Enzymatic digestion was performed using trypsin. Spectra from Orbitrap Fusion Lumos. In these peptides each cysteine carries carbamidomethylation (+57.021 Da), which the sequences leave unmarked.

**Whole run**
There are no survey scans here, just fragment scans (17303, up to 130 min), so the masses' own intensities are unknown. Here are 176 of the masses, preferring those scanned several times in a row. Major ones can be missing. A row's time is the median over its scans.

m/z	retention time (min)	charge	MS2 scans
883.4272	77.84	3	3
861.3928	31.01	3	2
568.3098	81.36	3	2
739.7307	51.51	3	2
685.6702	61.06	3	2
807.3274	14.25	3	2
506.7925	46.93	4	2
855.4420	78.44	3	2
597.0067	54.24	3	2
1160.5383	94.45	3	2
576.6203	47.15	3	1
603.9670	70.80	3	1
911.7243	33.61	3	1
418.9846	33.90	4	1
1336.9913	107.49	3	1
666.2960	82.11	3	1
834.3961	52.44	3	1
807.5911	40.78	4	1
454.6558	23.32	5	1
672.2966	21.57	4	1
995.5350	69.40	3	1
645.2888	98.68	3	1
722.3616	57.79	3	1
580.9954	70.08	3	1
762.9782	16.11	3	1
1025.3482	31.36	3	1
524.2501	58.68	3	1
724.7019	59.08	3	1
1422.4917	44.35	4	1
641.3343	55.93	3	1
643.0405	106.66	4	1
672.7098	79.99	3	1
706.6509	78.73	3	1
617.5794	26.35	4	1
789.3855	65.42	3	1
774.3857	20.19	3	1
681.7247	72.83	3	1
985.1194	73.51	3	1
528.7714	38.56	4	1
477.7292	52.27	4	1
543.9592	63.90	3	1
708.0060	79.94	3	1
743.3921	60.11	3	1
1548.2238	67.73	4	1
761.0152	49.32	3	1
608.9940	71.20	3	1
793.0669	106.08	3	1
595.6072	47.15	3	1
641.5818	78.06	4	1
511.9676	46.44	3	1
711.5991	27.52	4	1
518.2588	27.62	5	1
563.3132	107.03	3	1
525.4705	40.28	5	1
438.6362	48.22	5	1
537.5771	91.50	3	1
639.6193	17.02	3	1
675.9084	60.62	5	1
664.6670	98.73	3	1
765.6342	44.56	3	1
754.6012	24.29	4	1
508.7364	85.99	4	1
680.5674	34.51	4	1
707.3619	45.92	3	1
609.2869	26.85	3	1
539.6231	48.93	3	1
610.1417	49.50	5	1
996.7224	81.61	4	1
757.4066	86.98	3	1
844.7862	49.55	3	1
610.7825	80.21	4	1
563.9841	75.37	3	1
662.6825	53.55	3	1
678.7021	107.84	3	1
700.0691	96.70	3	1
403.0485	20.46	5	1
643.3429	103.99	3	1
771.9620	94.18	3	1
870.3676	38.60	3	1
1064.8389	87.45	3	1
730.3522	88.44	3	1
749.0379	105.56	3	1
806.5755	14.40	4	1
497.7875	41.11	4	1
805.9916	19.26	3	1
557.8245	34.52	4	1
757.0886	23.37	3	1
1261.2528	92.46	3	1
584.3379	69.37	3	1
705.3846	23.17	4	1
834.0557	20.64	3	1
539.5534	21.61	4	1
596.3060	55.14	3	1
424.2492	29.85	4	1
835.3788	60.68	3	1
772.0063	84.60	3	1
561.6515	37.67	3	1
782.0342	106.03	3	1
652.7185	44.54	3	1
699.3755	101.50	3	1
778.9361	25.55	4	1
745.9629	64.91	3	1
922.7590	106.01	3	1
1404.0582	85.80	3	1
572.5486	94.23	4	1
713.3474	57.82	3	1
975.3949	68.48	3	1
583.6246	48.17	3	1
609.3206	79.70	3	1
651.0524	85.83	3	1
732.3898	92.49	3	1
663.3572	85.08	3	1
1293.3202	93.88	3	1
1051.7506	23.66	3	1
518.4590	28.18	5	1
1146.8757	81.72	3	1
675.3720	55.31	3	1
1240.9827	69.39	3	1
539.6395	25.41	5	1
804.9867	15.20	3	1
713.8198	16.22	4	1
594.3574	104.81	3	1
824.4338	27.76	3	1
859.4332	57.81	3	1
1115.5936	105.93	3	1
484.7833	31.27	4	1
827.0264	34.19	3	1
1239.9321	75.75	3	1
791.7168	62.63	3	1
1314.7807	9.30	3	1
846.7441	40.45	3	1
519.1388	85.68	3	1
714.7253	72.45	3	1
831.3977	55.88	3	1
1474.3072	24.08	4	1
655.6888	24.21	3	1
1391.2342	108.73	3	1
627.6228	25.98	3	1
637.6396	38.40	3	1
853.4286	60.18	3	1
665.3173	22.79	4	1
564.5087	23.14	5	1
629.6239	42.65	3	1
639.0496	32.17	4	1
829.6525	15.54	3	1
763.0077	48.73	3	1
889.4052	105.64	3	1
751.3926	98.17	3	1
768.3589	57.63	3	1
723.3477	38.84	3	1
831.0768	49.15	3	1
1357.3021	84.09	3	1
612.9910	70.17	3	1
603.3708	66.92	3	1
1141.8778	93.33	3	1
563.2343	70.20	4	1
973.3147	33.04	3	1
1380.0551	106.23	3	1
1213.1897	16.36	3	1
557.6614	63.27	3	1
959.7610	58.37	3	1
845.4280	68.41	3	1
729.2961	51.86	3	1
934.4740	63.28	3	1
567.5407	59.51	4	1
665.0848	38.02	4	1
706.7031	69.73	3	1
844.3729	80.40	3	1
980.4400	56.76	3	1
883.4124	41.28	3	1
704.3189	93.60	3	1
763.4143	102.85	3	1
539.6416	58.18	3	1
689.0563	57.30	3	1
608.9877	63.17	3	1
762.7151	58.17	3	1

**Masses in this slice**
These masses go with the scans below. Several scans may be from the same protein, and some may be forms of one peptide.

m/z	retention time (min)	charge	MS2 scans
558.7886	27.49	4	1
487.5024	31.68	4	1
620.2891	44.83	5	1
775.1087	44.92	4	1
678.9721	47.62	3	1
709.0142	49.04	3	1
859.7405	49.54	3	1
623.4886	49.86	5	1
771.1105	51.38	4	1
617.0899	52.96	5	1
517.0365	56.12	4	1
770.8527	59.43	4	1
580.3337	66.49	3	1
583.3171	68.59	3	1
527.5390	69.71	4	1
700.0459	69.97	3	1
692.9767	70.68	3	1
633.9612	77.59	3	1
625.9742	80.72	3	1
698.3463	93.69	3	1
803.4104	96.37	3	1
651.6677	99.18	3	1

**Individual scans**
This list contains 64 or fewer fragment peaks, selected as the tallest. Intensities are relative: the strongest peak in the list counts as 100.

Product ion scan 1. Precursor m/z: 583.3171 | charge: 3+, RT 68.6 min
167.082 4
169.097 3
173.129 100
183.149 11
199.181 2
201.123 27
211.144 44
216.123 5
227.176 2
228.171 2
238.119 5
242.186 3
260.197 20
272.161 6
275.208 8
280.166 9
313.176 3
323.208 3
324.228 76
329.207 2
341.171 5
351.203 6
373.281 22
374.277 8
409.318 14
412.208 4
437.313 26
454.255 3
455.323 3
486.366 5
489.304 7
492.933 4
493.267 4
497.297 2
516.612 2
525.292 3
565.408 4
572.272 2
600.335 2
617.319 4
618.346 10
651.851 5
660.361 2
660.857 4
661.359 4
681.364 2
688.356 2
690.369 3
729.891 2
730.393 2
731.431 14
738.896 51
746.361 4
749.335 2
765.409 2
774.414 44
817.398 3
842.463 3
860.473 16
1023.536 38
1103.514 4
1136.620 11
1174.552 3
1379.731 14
Likeliest peptide: QAQIEVVPS[Phospho]ASALIIK isolated at M+1 (30%); alternatively QAQIEVVPSAS[Phospho]ALIIK isolated at M+1 (5%)
Assigned peaks, assuming the first:
242.186,y2-H2O
260.197,y2
373.281,y3
486.366,y4
1103.514,b10

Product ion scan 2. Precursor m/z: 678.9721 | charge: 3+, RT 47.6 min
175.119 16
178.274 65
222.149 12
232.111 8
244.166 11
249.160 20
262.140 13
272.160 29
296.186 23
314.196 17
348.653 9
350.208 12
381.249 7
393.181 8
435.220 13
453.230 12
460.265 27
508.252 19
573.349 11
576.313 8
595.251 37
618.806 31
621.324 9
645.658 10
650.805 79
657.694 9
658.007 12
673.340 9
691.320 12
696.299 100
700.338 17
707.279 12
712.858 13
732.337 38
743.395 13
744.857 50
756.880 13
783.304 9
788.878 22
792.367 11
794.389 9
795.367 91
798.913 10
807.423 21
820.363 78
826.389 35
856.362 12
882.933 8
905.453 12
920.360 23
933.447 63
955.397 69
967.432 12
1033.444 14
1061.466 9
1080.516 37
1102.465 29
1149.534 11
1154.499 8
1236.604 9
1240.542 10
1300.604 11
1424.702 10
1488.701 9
Likeliest peptide: LYGHGYEIFCVTCNSSK (99%)
Assigned peaks:
249.160,a2
348.653,y6²⁺
435.220,y4
453.230,b4-H2O
595.251,y5
691.320,b6
696.299,y6
792.367,a7
795.367,y7
820.363,b7
905.453,a8
933.447,b8
955.397,y8
1080.516,b9
1102.465,y9
1240.542,b10

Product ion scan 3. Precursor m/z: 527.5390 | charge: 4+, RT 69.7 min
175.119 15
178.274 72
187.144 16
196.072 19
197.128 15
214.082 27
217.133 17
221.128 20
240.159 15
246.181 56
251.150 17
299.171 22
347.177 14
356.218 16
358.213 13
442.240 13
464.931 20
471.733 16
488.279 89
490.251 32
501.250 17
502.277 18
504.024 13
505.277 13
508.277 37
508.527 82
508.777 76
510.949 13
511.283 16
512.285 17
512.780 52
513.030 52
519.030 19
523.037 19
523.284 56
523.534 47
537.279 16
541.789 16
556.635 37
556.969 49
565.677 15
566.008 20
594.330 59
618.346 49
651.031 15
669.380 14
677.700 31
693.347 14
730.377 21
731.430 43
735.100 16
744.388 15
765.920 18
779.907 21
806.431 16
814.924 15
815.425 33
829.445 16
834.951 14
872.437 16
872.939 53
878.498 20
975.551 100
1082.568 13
Likeliest peptide: [Acetyl]-NGLLHGHFTLPFLKDEVK (60%)
Assigned peaks:
196.072,b2-H2O
214.082,b2
246.181,y2
299.171,a3
358.213,int. LPF
488.279,y8²⁺
490.251,y4
501.250,b9-H2O²⁺
510.949,y13³⁺
511.283,y13³⁺ iso1
523.037,parent-H2O⁴⁺
523.284,parent-NH3⁴⁺
523.534,parent-NH3⁴⁺ iso1
556.635,y14³⁺
556.969,y14³⁺ iso1
594.330,y15³⁺
618.346,y5
651.031,y17³⁺
730.377,int. PFLKDE
731.430,y6
765.920,y13²⁺
878.498,y7
975.551,y8

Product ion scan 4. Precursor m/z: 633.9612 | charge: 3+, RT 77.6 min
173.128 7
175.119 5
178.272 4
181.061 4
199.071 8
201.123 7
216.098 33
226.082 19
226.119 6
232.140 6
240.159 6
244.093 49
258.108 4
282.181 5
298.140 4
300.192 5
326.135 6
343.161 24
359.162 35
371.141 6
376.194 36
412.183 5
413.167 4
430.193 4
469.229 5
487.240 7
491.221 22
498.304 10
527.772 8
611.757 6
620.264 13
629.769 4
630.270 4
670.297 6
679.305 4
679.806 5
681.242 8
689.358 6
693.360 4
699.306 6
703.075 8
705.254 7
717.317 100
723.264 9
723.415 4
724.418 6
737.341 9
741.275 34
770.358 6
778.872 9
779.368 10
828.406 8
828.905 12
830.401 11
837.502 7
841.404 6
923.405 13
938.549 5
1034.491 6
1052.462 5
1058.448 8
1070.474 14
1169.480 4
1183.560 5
Likeliest peptide: no peptide assigned

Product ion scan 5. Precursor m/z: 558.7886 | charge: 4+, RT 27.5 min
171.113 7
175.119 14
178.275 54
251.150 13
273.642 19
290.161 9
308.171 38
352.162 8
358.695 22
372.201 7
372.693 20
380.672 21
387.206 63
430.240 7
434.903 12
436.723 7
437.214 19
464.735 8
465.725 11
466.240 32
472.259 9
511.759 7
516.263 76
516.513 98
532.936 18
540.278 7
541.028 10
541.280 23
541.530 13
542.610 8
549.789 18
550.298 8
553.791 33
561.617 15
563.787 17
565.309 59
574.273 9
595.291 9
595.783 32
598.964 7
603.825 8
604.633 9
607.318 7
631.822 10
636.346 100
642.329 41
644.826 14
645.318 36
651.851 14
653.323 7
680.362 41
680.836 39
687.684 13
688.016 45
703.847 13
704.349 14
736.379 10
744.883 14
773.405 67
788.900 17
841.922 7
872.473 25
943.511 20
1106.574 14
Likeliest peptide: AVHLQ[Deamidated]GHEGPVYAVHAVYQR (98%)
Assigned peaks:
171.113,b2
175.119,y1
251.150,int. HL
290.161,b3-H2O
308.171,b3
372.693,b7²⁺
387.206,y6²⁺
434.903,y11³⁺
437.214,b8²⁺
465.725,b9²⁺
466.240,y3
472.259,y8²⁺
516.263,y18⁴⁺
516.513,y18⁴⁺ iso1
532.936,b15³⁺
541.028,y19⁴⁺
541.280,y19⁴⁺ iso1
541.530,y19⁴⁺ iso2
542.610,y14³⁺
550.298,b5
553.791,y9²⁺
561.617,y15³⁺
563.787,b11²⁺
565.309,y4
604.633,y16³⁺
607.318,b6
636.346,y5
642.329,y17³⁺
645.318,b12²⁺
651.851,y11²⁺
680.362,y12²⁺
680.836,b13²⁺
688.016,y18³⁺
744.883,y13²⁺
773.405,y6
841.922,y15²⁺
872.473,y7
943.511,y8
1106.574,y9

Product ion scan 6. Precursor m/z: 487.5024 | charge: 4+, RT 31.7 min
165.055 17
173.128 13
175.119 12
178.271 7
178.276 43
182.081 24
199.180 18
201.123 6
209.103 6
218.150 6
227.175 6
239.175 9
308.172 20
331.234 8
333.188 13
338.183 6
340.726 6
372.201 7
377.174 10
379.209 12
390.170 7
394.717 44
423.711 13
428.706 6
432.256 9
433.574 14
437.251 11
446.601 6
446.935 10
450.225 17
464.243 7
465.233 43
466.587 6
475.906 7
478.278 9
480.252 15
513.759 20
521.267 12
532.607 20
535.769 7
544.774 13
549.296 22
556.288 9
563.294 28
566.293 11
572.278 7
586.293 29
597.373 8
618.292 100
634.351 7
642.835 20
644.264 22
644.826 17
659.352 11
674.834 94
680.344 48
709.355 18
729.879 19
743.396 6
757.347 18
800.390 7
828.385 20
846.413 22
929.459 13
Likeliest peptide: AVHLQGHEGPVYAVHAVY (99%)
Assigned peaks:
182.081,y1
308.172,b3
372.201,b7²⁺
379.209,int. HLQ
465.233,b9²⁺
478.278,int. VHLQ
513.759,b10²⁺
532.607,b15³⁺
556.288,b16³⁺
563.294,b11²⁺
644.826,b12²⁺
659.352,y6
680.344,b13²⁺
729.879,b14²⁺
743.396,b7
929.459,b9

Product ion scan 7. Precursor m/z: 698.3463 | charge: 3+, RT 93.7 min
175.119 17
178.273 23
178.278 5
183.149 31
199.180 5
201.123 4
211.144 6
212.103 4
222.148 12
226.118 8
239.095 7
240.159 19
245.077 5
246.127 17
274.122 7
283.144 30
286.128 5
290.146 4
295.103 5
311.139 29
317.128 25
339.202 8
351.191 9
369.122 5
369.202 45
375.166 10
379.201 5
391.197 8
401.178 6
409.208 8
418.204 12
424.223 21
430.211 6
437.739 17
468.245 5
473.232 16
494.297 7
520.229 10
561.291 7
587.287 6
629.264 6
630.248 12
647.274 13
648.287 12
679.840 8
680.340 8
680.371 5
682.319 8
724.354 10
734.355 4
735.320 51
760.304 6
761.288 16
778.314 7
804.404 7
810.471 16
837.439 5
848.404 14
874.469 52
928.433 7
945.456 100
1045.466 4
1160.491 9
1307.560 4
Likeliest peptide: not identified

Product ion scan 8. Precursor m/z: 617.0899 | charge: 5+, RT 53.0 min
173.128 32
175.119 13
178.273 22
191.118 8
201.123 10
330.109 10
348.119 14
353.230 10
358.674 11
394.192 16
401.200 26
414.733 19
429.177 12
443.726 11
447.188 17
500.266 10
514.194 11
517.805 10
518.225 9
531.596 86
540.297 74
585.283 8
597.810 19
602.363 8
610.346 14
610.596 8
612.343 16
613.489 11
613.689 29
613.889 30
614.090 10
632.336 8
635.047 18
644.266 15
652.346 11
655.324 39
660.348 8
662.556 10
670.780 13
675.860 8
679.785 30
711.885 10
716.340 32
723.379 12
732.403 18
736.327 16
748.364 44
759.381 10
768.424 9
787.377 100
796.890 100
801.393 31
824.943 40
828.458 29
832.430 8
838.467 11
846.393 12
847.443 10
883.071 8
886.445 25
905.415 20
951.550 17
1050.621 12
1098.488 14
Likeliest peptide: QAAFQM[Oxidation]QMHESALPWDDHRPQVTWR (50%); alternatively QAAFQMQM[Oxidation]HESALPWDDHRPQVTWR (40%)
Assigned peaks, assuming the first:
175.119,y1
401.200,int. ESAL
514.194,int. PWDD
531.596,y12³⁺
540.297,y8²⁺
597.810,y9²⁺
613.489,parent-H2O⁵⁺
613.689,parent-NH3⁵⁺
613.889,parent-NH3⁵⁺ iso1
614.090,parent-NH3⁵⁺ iso2
644.266,b11-H2O²⁺
655.324,y10²⁺
679.785,b12-H2O²⁺
736.327,b13-H2O²⁺
748.364,y11²⁺
796.890,y12²⁺

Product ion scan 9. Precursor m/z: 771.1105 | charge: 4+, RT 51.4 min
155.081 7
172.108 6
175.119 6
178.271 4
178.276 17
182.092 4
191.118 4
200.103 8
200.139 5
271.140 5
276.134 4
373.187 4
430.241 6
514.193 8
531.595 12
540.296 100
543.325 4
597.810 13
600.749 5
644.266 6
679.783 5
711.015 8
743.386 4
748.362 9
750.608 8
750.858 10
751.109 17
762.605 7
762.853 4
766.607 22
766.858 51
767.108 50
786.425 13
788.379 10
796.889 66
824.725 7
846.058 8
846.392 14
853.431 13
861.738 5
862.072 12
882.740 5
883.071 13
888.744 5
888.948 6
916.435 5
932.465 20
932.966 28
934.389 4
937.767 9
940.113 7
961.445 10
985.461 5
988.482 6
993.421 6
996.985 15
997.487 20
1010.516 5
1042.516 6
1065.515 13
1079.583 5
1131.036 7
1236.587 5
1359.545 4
Likeliest peptide: QAAFQM[Oxidation]QMHESALPWDDHRPQVTWR (90%); alternatively QAAFQMQM[Oxidation]HESALPWDDHRPQVTWR (10%)
Assigned peaks, assuming the first:
172.108,a2
175.119,y1
182.092,b2-H2O
200.103,b2
271.140,b3
276.134,int. FQ
514.193,int. PWDD
531.595,y12³⁺
540.296,y8²⁺
597.810,y9²⁺
600.749,b10-H2O²⁺
644.266,b11-H2O²⁺
679.783,b12-H2O²⁺
748.362,y11²⁺
766.607,parent-H2O⁴⁺
766.858,parent-NH3⁴⁺
767.108,parent-NH3⁴⁺ iso1
786.425,y6
788.379,y12-NH3²⁺
796.889,y12²⁺
846.058,y20³⁺
846.392,y20³⁺ iso1
853.431,y13²⁺
888.744,y21³⁺
888.948,y14²⁺
932.465,y15²⁺
932.966,y15²⁺ iso1
934.389,b8-H2O
937.767,y22³⁺
961.445,y23³⁺
996.985,y16²⁺
997.487,y16²⁺ iso1
1065.515,y17²⁺
1079.583,y8
1131.036,y18²⁺
1359.545,b12-NH3

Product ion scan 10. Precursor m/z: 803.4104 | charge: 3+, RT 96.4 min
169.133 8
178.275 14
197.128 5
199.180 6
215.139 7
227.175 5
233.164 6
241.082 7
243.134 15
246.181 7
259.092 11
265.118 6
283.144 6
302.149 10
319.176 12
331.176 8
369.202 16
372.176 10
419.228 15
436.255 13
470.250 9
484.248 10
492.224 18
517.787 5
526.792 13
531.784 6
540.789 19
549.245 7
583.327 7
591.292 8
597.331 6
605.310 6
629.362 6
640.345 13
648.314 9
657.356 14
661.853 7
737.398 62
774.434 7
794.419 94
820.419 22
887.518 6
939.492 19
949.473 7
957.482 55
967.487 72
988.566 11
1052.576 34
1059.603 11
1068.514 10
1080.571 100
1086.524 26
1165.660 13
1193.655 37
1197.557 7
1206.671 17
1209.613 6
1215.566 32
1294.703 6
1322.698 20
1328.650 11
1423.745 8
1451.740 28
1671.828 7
Likeliest peptide: unassigned

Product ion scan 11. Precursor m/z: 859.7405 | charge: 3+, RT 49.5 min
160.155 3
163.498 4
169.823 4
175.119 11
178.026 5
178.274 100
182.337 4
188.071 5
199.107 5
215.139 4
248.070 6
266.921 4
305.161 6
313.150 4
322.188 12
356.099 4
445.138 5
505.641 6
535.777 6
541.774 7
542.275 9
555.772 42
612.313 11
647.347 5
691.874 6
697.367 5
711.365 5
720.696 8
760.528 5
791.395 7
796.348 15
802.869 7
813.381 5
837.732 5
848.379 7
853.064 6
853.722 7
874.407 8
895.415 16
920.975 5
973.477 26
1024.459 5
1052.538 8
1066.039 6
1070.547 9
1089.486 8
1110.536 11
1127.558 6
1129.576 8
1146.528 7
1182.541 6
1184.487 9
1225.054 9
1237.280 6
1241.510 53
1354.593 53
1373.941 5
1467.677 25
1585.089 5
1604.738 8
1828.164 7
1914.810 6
Likeliest peptide: KSALCGEQVHILGCEVSEEEFR (99%)
Assigned peaks:
175.119,y1
199.107,b2-NH3
305.161,y2-NH3
322.188,y2
542.275,b5-H2O
555.772,b10²⁺
612.313,b11²⁺
697.367,b13²⁺
796.348,y6
802.869,y13²⁺
874.407,b8
895.415,y7
973.477,b9
1024.459,y8
1089.486,y18²⁺
1110.536,b10
1184.487,y9
1225.054,y21²⁺
1241.510,y10
1354.593,y11
1467.677,y12
1604.738,y13

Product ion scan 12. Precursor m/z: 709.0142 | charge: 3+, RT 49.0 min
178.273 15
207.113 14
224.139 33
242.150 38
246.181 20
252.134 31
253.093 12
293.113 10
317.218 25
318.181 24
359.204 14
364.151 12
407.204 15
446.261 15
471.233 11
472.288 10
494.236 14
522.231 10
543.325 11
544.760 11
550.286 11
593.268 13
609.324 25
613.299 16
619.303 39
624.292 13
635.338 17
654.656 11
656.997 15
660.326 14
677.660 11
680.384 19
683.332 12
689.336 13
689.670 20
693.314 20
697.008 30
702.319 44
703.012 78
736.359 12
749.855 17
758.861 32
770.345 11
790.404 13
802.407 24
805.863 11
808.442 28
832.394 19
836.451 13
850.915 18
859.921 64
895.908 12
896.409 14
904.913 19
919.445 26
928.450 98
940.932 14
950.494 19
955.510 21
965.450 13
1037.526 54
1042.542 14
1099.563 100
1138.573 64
Likeliest peptide: [Acetyl]-NLHDALSGHTSNNIYEAVK (65%)
Assigned peaks:
242.150,a2
246.181,y2
252.134,b2-H2O
253.093,int. HD
293.113,int. YE
317.218,y3
364.151,int. YEA
407.204,b3
446.261,y4
494.236,b9²⁺
522.231,b4
544.760,b10²⁺
593.268,b5
609.324,y5
619.303,y17³⁺
656.997,y18³⁺
693.314,b13-H2O²⁺
702.319,b13²⁺
703.012,parent-H2O³⁺
749.855,b14-H2O²⁺
758.861,b14²⁺
802.407,y15²⁺
832.394,b8-H2O
836.451,y7
850.915,y16-H2O²⁺
859.921,y16²⁺
895.908,b16-H2O²⁺
896.409,b16-NH3²⁺
904.913,b16²⁺
919.445,y17-H2O²⁺
928.450,y17²⁺
950.494,y8
1037.526,y9
1138.573,y10

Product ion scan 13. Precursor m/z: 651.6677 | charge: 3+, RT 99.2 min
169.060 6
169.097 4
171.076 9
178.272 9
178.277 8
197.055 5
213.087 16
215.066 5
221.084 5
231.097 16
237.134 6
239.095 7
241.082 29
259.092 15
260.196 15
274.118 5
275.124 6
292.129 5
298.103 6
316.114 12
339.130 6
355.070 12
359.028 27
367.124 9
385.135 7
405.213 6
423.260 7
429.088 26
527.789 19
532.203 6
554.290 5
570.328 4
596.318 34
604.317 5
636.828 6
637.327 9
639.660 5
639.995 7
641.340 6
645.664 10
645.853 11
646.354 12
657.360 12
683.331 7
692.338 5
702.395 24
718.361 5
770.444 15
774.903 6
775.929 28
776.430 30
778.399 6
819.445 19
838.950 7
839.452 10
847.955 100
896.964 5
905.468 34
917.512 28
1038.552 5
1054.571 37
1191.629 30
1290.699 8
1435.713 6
Likeliest peptide: [Acetyl]-TDGSFLVHHFLSFYLK (75%)
Assigned peaks:
231.097,a2
237.134,int. VH
241.082,b2-H2O
259.092,b2
260.196,y2
274.118,int. GSF-H2O
275.124,int. HH
292.129,int. GSF
298.103,b3-H2O
316.114,b3
385.135,b4-H2O
405.213,int. GSFL
423.260,y3
527.789,y8²⁺
532.203,b5-H2O
570.328,y4
596.318,y9²⁺
645.664,parent-H2O³⁺
645.853,y10²⁺
646.354,y10²⁺ iso1
657.360,y5
683.331,b12-H2O²⁺
692.338,b12²⁺
702.395,y11²⁺
770.444,y6
775.929,y12²⁺
776.430,y12²⁺ iso1
819.445,y13²⁺
838.950,y14-H2O²⁺
839.452,y14-H2O²⁺ iso1
847.955,y14²⁺
896.964,y15-NH3²⁺
905.468,y15²⁺
917.512,y7
1054.571,y8
1191.629,y9
1290.699,y10

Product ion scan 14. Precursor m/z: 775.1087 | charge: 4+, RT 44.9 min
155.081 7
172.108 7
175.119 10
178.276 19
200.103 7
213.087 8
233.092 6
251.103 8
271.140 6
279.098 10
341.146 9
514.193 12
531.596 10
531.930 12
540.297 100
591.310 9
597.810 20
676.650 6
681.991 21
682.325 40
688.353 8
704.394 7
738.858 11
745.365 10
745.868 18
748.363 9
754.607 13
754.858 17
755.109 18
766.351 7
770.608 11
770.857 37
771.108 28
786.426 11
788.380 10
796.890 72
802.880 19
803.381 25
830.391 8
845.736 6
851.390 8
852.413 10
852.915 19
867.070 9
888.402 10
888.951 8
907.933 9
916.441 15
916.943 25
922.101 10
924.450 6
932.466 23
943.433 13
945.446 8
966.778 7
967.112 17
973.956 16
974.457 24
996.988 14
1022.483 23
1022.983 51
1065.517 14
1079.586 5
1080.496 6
Compared with scan 9, this peptide measures about 15.99 Da heavier. Recurring here: scan 9's y9²⁺, y11²⁺, y12²⁺, y12³⁺, y14²⁺, y15²⁺, y16²⁺ and y17²⁺. Shifted by that mass, divided by the ion's charge: scan 9's y20³⁺ to 851.390, y23³⁺ to 966.778.
Likeliest peptide: QAAFQM[Oxidation]QM[Oxidation]HESALPWDDHRPQVTWR (99%)
Assigned peaks:
172.108,a2
175.119,y1
200.103,b2
271.140,b3
514.193,int. PWDD
531.596,y12³⁺
531.930,y12³⁺ iso1
540.297,y8²⁺
597.810,y9²⁺
748.363,y11²⁺
770.608,parent-H2O⁴⁺
770.857,parent-NH3⁴⁺
771.108,parent-NH3⁴⁺ iso1
786.426,y6
788.380,y12-NH3²⁺
796.890,y12²⁺
851.390,y20³⁺
888.951,y14²⁺
932.466,y15²⁺
966.778,y23³⁺
967.112,y23³⁺ iso1
996.988,y16²⁺
1065.517,y17²⁺
1079.586,y8

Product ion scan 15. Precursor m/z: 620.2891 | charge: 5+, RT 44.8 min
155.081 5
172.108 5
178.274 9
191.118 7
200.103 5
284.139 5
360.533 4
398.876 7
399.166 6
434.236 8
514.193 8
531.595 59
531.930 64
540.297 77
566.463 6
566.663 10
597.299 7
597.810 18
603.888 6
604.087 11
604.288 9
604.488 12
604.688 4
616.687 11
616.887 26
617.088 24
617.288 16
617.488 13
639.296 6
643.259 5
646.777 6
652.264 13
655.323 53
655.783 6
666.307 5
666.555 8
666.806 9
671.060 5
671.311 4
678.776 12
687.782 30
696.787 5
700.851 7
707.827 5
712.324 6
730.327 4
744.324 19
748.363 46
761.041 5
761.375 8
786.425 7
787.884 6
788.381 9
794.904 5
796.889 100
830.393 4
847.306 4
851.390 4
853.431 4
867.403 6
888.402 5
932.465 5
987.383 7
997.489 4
Same neutral mass as scan 14, in a different charge state and at about the same time. Shared peaks include that scan's y6, y8²⁺, y9²⁺, y11²⁺, y12²⁺, y12³⁺, y15²⁺ and y20³⁺.
Likeliest peptide: QAAFQM[Oxidation]QM[Oxidation]HESALPWDDHRPQVTWR (90%)
Assigned peaks:
172.108,a2
200.103,b2
284.139,int. PW
360.533,y8³⁺
398.876,y9³⁺
399.166,int. PWD
514.193,int. PWDD
531.595,y12³⁺
531.930,y12³⁺ iso1
540.297,y8²⁺
597.810,y9²⁺
616.687,parent-H2O⁵⁺
616.887,parent-NH3⁵⁺
617.088,parent-NH3⁵⁺ iso1
617.288,parent-NH3⁵⁺ iso2
617.488,parent-NH3⁵⁺ iso3
652.264,b11-H2O²⁺
655.323,y10²⁺
687.782,b12-H2O²⁺
696.787,b12²⁺
744.324,b13-H2O²⁺
748.363,y11²⁺
786.425,y6
787.884,y12-H2O²⁺
788.381,y12-NH3²⁺
796.889,y12²⁺
851.390,y20³⁺
853.431,y13²⁺
932.465,y15²⁺

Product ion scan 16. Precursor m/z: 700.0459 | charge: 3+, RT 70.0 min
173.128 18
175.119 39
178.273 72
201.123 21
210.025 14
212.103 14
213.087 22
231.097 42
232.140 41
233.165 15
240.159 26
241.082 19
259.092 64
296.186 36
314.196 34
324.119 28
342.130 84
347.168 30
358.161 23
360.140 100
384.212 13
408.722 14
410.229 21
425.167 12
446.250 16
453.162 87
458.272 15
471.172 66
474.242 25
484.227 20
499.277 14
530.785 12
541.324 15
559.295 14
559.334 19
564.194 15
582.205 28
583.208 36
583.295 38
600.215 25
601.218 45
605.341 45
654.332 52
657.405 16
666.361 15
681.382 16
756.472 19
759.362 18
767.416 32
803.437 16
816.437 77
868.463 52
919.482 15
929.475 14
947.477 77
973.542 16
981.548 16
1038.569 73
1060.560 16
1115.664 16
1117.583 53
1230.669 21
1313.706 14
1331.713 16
Likeliest peptide: RSTIFPNMIGLTIAVHN[Deamidated]GR (99%)
Assigned peaks:
175.119,y1
212.103,int. PN
232.140,y2
347.168,y3
384.212,y7²⁺
408.722,b7²⁺
458.272,b4
474.242,b8²⁺
484.227,y4
530.785,b9²⁺
559.295,b10²⁺
583.295,y5
605.341,b5
654.332,y6
666.361,b12²⁺
767.416,y7
816.437,b7
868.463,y8
919.482,y17-NH3²⁺
929.475,b8-H2O
947.477,b8
981.548,y9
1038.569,y10
1060.560,b9
1117.583,b10
1230.669,b11
1313.706,b12-H2O
1331.713,b12

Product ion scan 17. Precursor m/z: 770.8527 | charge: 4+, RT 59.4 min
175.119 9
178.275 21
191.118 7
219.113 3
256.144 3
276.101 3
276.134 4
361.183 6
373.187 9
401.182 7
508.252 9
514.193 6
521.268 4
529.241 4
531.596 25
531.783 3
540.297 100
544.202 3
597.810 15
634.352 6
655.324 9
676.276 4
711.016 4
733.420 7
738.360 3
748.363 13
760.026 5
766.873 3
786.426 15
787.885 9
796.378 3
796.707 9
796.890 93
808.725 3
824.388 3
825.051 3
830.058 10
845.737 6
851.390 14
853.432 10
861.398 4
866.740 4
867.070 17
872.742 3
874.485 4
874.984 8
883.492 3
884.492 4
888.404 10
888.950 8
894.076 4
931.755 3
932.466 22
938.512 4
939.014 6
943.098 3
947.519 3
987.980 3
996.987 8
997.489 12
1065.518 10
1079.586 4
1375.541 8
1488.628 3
Against scan 9, this peptide measures about 1.03 Da lighter. The peaks in common include that scan's y11²⁺, y12²⁺, y12³⁺, y13²⁺, y14²⁺, y15²⁺, y16²⁺ and y17²⁺.
Likeliest peptide: [Gln->pyro-Glu]-QAAFQM[Oxidation]QM[Oxidation]HESALPWDDHRPQVTWR (99%)
Assigned peaks:
175.119,y1
191.118,int. AF-CO
219.113,int. AF
276.101,int. QM[Oxidation]
276.134,int. FQ
373.187,a4
401.182,b4
514.193,int. PWDD
529.241,b5
531.596,y12³⁺
531.783,y8-NH3²⁺
540.297,y8²⁺
597.810,y9²⁺
655.324,y10²⁺
676.276,b6
748.363,y11²⁺
786.426,y6
787.885,y12-H2O²⁺
796.890,y12²⁺
851.390,y20³⁺
853.432,y13²⁺
888.950,y14²⁺
894.076,y21³⁺
932.466,y15²⁺
943.098,y22³⁺
987.980,y16-H2O²⁺
996.987,y16²⁺
997.489,y16²⁺ iso1
1065.518,y17²⁺
1079.586,y8
1375.541,b12
1488.628,b13

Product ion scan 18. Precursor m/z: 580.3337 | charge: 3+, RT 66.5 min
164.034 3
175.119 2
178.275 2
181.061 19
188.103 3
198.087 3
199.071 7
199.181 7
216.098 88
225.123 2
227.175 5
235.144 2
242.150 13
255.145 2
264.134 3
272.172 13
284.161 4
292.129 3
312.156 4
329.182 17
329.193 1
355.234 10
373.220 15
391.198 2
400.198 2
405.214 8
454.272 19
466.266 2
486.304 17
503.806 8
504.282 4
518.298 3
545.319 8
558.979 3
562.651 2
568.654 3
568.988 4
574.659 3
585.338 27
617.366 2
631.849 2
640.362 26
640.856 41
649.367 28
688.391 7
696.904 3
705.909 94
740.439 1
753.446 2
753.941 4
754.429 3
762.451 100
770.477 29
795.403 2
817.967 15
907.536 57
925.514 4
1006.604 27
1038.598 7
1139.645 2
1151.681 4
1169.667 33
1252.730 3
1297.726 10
Likeliest peptide: SQLLQLRTQ[Deamidated]RPLER (50%); alternatively SQLLQLR[Deamidated]TQRPLER (15%)
Assigned peaks, assuming the first:
175.119,y1
188.103,a2
198.087,b2-H2O
199.071,b2-NH3
199.181,int. LL-CO
216.098,b2
227.175,int. LL
242.150,int. QL
312.156,b3-NH3
329.182,b3
355.234,int. QLL
574.659,parent-NH3³⁺
585.338,y9²⁺
640.362,y10-H2O²⁺
640.856,y10-NH3²⁺
649.367,y10²⁺
696.904,y11-H2O²⁺
705.909,y11²⁺
753.446,y12-H2O²⁺
753.941,y12-NH3²⁺
762.451,y12²⁺
817.967,y13-NH3²⁺
1169.667,y9
1297.726,y10

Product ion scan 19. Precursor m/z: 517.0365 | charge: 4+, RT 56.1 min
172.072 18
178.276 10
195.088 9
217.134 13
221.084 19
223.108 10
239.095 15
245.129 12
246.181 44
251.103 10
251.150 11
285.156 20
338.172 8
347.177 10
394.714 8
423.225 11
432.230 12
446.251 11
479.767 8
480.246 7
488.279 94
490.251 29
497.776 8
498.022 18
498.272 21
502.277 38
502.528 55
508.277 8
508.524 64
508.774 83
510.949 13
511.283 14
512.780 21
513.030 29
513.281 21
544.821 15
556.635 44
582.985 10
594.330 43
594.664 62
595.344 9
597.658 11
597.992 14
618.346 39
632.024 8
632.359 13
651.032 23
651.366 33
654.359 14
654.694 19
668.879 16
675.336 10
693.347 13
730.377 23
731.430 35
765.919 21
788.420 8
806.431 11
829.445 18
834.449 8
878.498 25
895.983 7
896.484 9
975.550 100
Likeliest peptide: NGLLHGHFTLPFLKDEVK (99%)
Assigned peaks:
172.072,b2
195.088,int. HG
217.134,int. PF-CO
245.129,int. PF
246.181,y2
251.150,int. LH
285.156,b3
446.251,y11³⁺
479.767,y8-NH3²⁺
480.246,b9-H2O²⁺
488.279,y8²⁺
490.251,y4
510.949,y13³⁺
511.283,y13³⁺ iso1
512.780,parent-NH3⁴⁺
513.030,parent-NH3⁴⁺ iso1
513.281,parent-NH3⁴⁺ iso2
544.821,y9²⁺
556.635,y14³⁺
595.344,y10²⁺
618.346,y5
632.024,y16³⁺
632.359,y16³⁺ iso1
651.032,y17³⁺
651.366,y17³⁺ iso1
668.879,y11²⁺
730.377,int. PFLKDE
731.430,y6
765.919,y13²⁺
834.449,y14²⁺
878.498,y7
975.550,y8

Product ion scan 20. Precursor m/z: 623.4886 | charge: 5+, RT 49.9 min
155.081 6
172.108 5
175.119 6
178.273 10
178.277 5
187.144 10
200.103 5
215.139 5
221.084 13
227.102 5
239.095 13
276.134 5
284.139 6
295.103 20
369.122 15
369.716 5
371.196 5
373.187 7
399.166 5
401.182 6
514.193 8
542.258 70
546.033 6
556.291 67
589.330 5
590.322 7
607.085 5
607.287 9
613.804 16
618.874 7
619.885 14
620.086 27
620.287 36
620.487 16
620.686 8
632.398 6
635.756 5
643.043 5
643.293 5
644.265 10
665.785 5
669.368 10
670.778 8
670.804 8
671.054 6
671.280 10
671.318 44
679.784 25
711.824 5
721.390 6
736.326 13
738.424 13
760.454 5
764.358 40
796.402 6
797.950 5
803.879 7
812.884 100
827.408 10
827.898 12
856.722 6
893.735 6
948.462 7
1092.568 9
Likeliest peptide: QAAFQM[Oxidation]QMHESALPWDDHRPQVTW[Dioxidation]R (20%); alternatively QAAFQMQM[Oxidation]HESALPWDDHRPQVTW[Dioxidation]R (15%)
Assigned peaks, assuming the first:
172.108,a2
175.119,y1
200.103,b2
276.134,int. FQ
284.139,int. PW
371.196,y8³⁺
399.166,int. PWD
401.182,b4-NH3
514.193,int. PWDD
542.258,y12³⁺
556.291,y8²⁺
613.804,y9²⁺
619.885,parent-H2O⁵⁺
620.086,parent-NH3⁵⁺
620.287,parent-NH3⁵⁺ iso1
620.487,parent-NH3⁵⁺ iso2
620.686,parent-NH3⁵⁺ iso3
644.265,b11-H2O²⁺
671.318,y10²⁺
679.784,b12-H2O²⁺
736.326,b13-H2O²⁺
764.358,y11²⁺
803.879,y12-H2O²⁺
812.884,y12²⁺
856.722,y20³⁺
948.462,y15²⁺

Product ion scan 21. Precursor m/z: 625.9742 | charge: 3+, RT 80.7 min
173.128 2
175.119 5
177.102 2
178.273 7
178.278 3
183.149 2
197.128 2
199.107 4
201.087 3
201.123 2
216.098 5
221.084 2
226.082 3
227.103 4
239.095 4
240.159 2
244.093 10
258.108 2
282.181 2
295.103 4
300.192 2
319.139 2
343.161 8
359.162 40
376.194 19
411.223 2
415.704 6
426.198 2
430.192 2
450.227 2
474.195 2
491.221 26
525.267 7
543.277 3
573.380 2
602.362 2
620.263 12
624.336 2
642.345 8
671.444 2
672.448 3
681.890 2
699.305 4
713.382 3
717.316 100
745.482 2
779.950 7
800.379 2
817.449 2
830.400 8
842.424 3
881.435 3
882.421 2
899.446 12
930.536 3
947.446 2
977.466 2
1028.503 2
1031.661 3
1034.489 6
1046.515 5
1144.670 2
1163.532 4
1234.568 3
Likeliest peptide: NEVSLVAEGFLPEDGSGR (99%)
Assigned peaks:
173.128,int. SL-CO
175.119,y1
199.107,int. PE-CO
201.087,int. AE
201.123,int. SL
216.098,a2
226.082,b2-H2O
227.103,int. PE
244.093,b2
258.108,int. AEG
282.181,int. VSL-H2O
300.192,int. VSL
343.161,b3
359.162,y7²⁺
376.194,y4
415.704,y8²⁺
430.192,b4
474.195,y5-NH3
491.221,y5
525.267,b5-H2O
543.277,b5
620.263,y6
624.336,b6-H2O
642.345,b6
699.305,y7-H2O
713.382,b7
717.316,y7
830.400,y8
842.424,b8
881.435,y17²⁺
882.421,b9-NH3
899.446,b9
977.466,y9
1028.503,b10-H2O
1034.489,y10
1046.515,b10
1163.532,y11
1234.568,y12

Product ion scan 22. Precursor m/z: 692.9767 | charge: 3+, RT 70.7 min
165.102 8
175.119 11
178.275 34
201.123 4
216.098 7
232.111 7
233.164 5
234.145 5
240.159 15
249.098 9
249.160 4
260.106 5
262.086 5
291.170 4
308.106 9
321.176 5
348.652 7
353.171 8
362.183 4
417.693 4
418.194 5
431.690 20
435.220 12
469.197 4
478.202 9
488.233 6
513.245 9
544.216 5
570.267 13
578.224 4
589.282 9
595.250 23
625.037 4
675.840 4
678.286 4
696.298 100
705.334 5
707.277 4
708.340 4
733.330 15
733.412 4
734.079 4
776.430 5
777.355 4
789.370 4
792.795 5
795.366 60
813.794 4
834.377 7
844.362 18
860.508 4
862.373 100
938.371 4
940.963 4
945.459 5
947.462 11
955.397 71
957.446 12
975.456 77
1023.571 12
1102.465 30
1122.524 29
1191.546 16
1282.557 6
Relative to scan 2, this peptide measures about 42.01 Da heavier. Shared peaks include that scan's y4, y5, y6, y6²⁺, y7, y8 and y9. Shifted by that mass: that scan's b6 to 733.330, b7 to 862.373, b8 to 975.456, b9 to 1122.524, b10 to 1282.557.
Likeliest peptide: [Acetyl]-LYGHGYEIFCVTCNSSK (65%)
Assigned peaks:
201.123,int. VT
232.111,int. CV-CO
234.145,y2
260.106,int. CV
262.086,int. TC
291.170,a2
308.106,int. FC
321.176,y3
348.652,y6²⁺
418.194,y4-NH3
431.690,b7²⁺
435.220,y4
469.197,y8-H2O²⁺
478.202,y8²⁺
488.233,b8²⁺
513.245,b4
570.267,b5
578.224,y5-NH3
595.250,y5
678.286,y6-H2O
696.298,y6
705.334,a6
733.330,b6
777.355,y7-H2O
795.366,y7
834.377,a7
844.362,b7-H2O
862.373,b7
938.371,y8-NH3
947.462,a8
955.397,y8
957.446,b8-H2O
975.456,b8
1102.465,y9
1122.524,b9
1282.557,b10

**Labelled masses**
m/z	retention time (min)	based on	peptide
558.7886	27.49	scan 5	AVHLQ[Deamidated]GHEGPVYAVHAVYQR
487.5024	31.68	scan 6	AVHLQGHEGPVYAVHAVY
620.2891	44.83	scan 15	QAAFQM[Oxidation]QM[Oxidation]HESALPWDDHRPQVTWR
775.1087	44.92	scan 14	QAAFQM[Oxidation]QM[Oxidation]HESALPWDDHRPQVTWR
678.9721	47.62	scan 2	LYGHGYEIFCVTCNSSK
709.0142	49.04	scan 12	[Acetyl]-NLHDALSGHTSNNIYEAVK (uncertain)
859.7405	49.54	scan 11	KSALCGEQVHILGCEVSEEEFR
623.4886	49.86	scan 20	QAAFQM[Oxidation]QMHESALPWDDHRPQVTW[Dioxidation]R (only a guess)
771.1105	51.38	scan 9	QAAFQM[Oxidation]QMHESALPWDDHRPQVTWR (site uncertain)
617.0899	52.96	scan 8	QAAFQM[Oxidation]QMHESALPWDDHRPQVTWR (site uncertain)
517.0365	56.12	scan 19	NGLLHGHFTLPFLKDEVK
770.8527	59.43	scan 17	[Gln->pyro-Glu]-QAAFQM[Oxidation]QM[Oxidation]HESALPWDDHRPQVTWR
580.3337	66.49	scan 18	SQLLQLRTQ[Deamidated]RPLER (uncertain)
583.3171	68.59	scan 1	QAQIEVVPS[Phospho]ASALIIK isolated at M+1 (only a guess)
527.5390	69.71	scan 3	[Acetyl]-NGLLHGHFTLPFLKDEVK (uncertain)
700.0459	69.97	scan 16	RSTIFPNMIGLTIAVHN[Deamidated]GR
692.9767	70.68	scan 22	[Acetyl]-LYGHGYEIFCVTCNSSK (uncertain)
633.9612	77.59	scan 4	unknown
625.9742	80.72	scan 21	NEVSLVAEGFLPEDGSGR
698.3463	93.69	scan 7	unknown
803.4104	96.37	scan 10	unknown
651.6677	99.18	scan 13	[Acetyl]-TDGSFLVHHFLSFYLK (uncertain)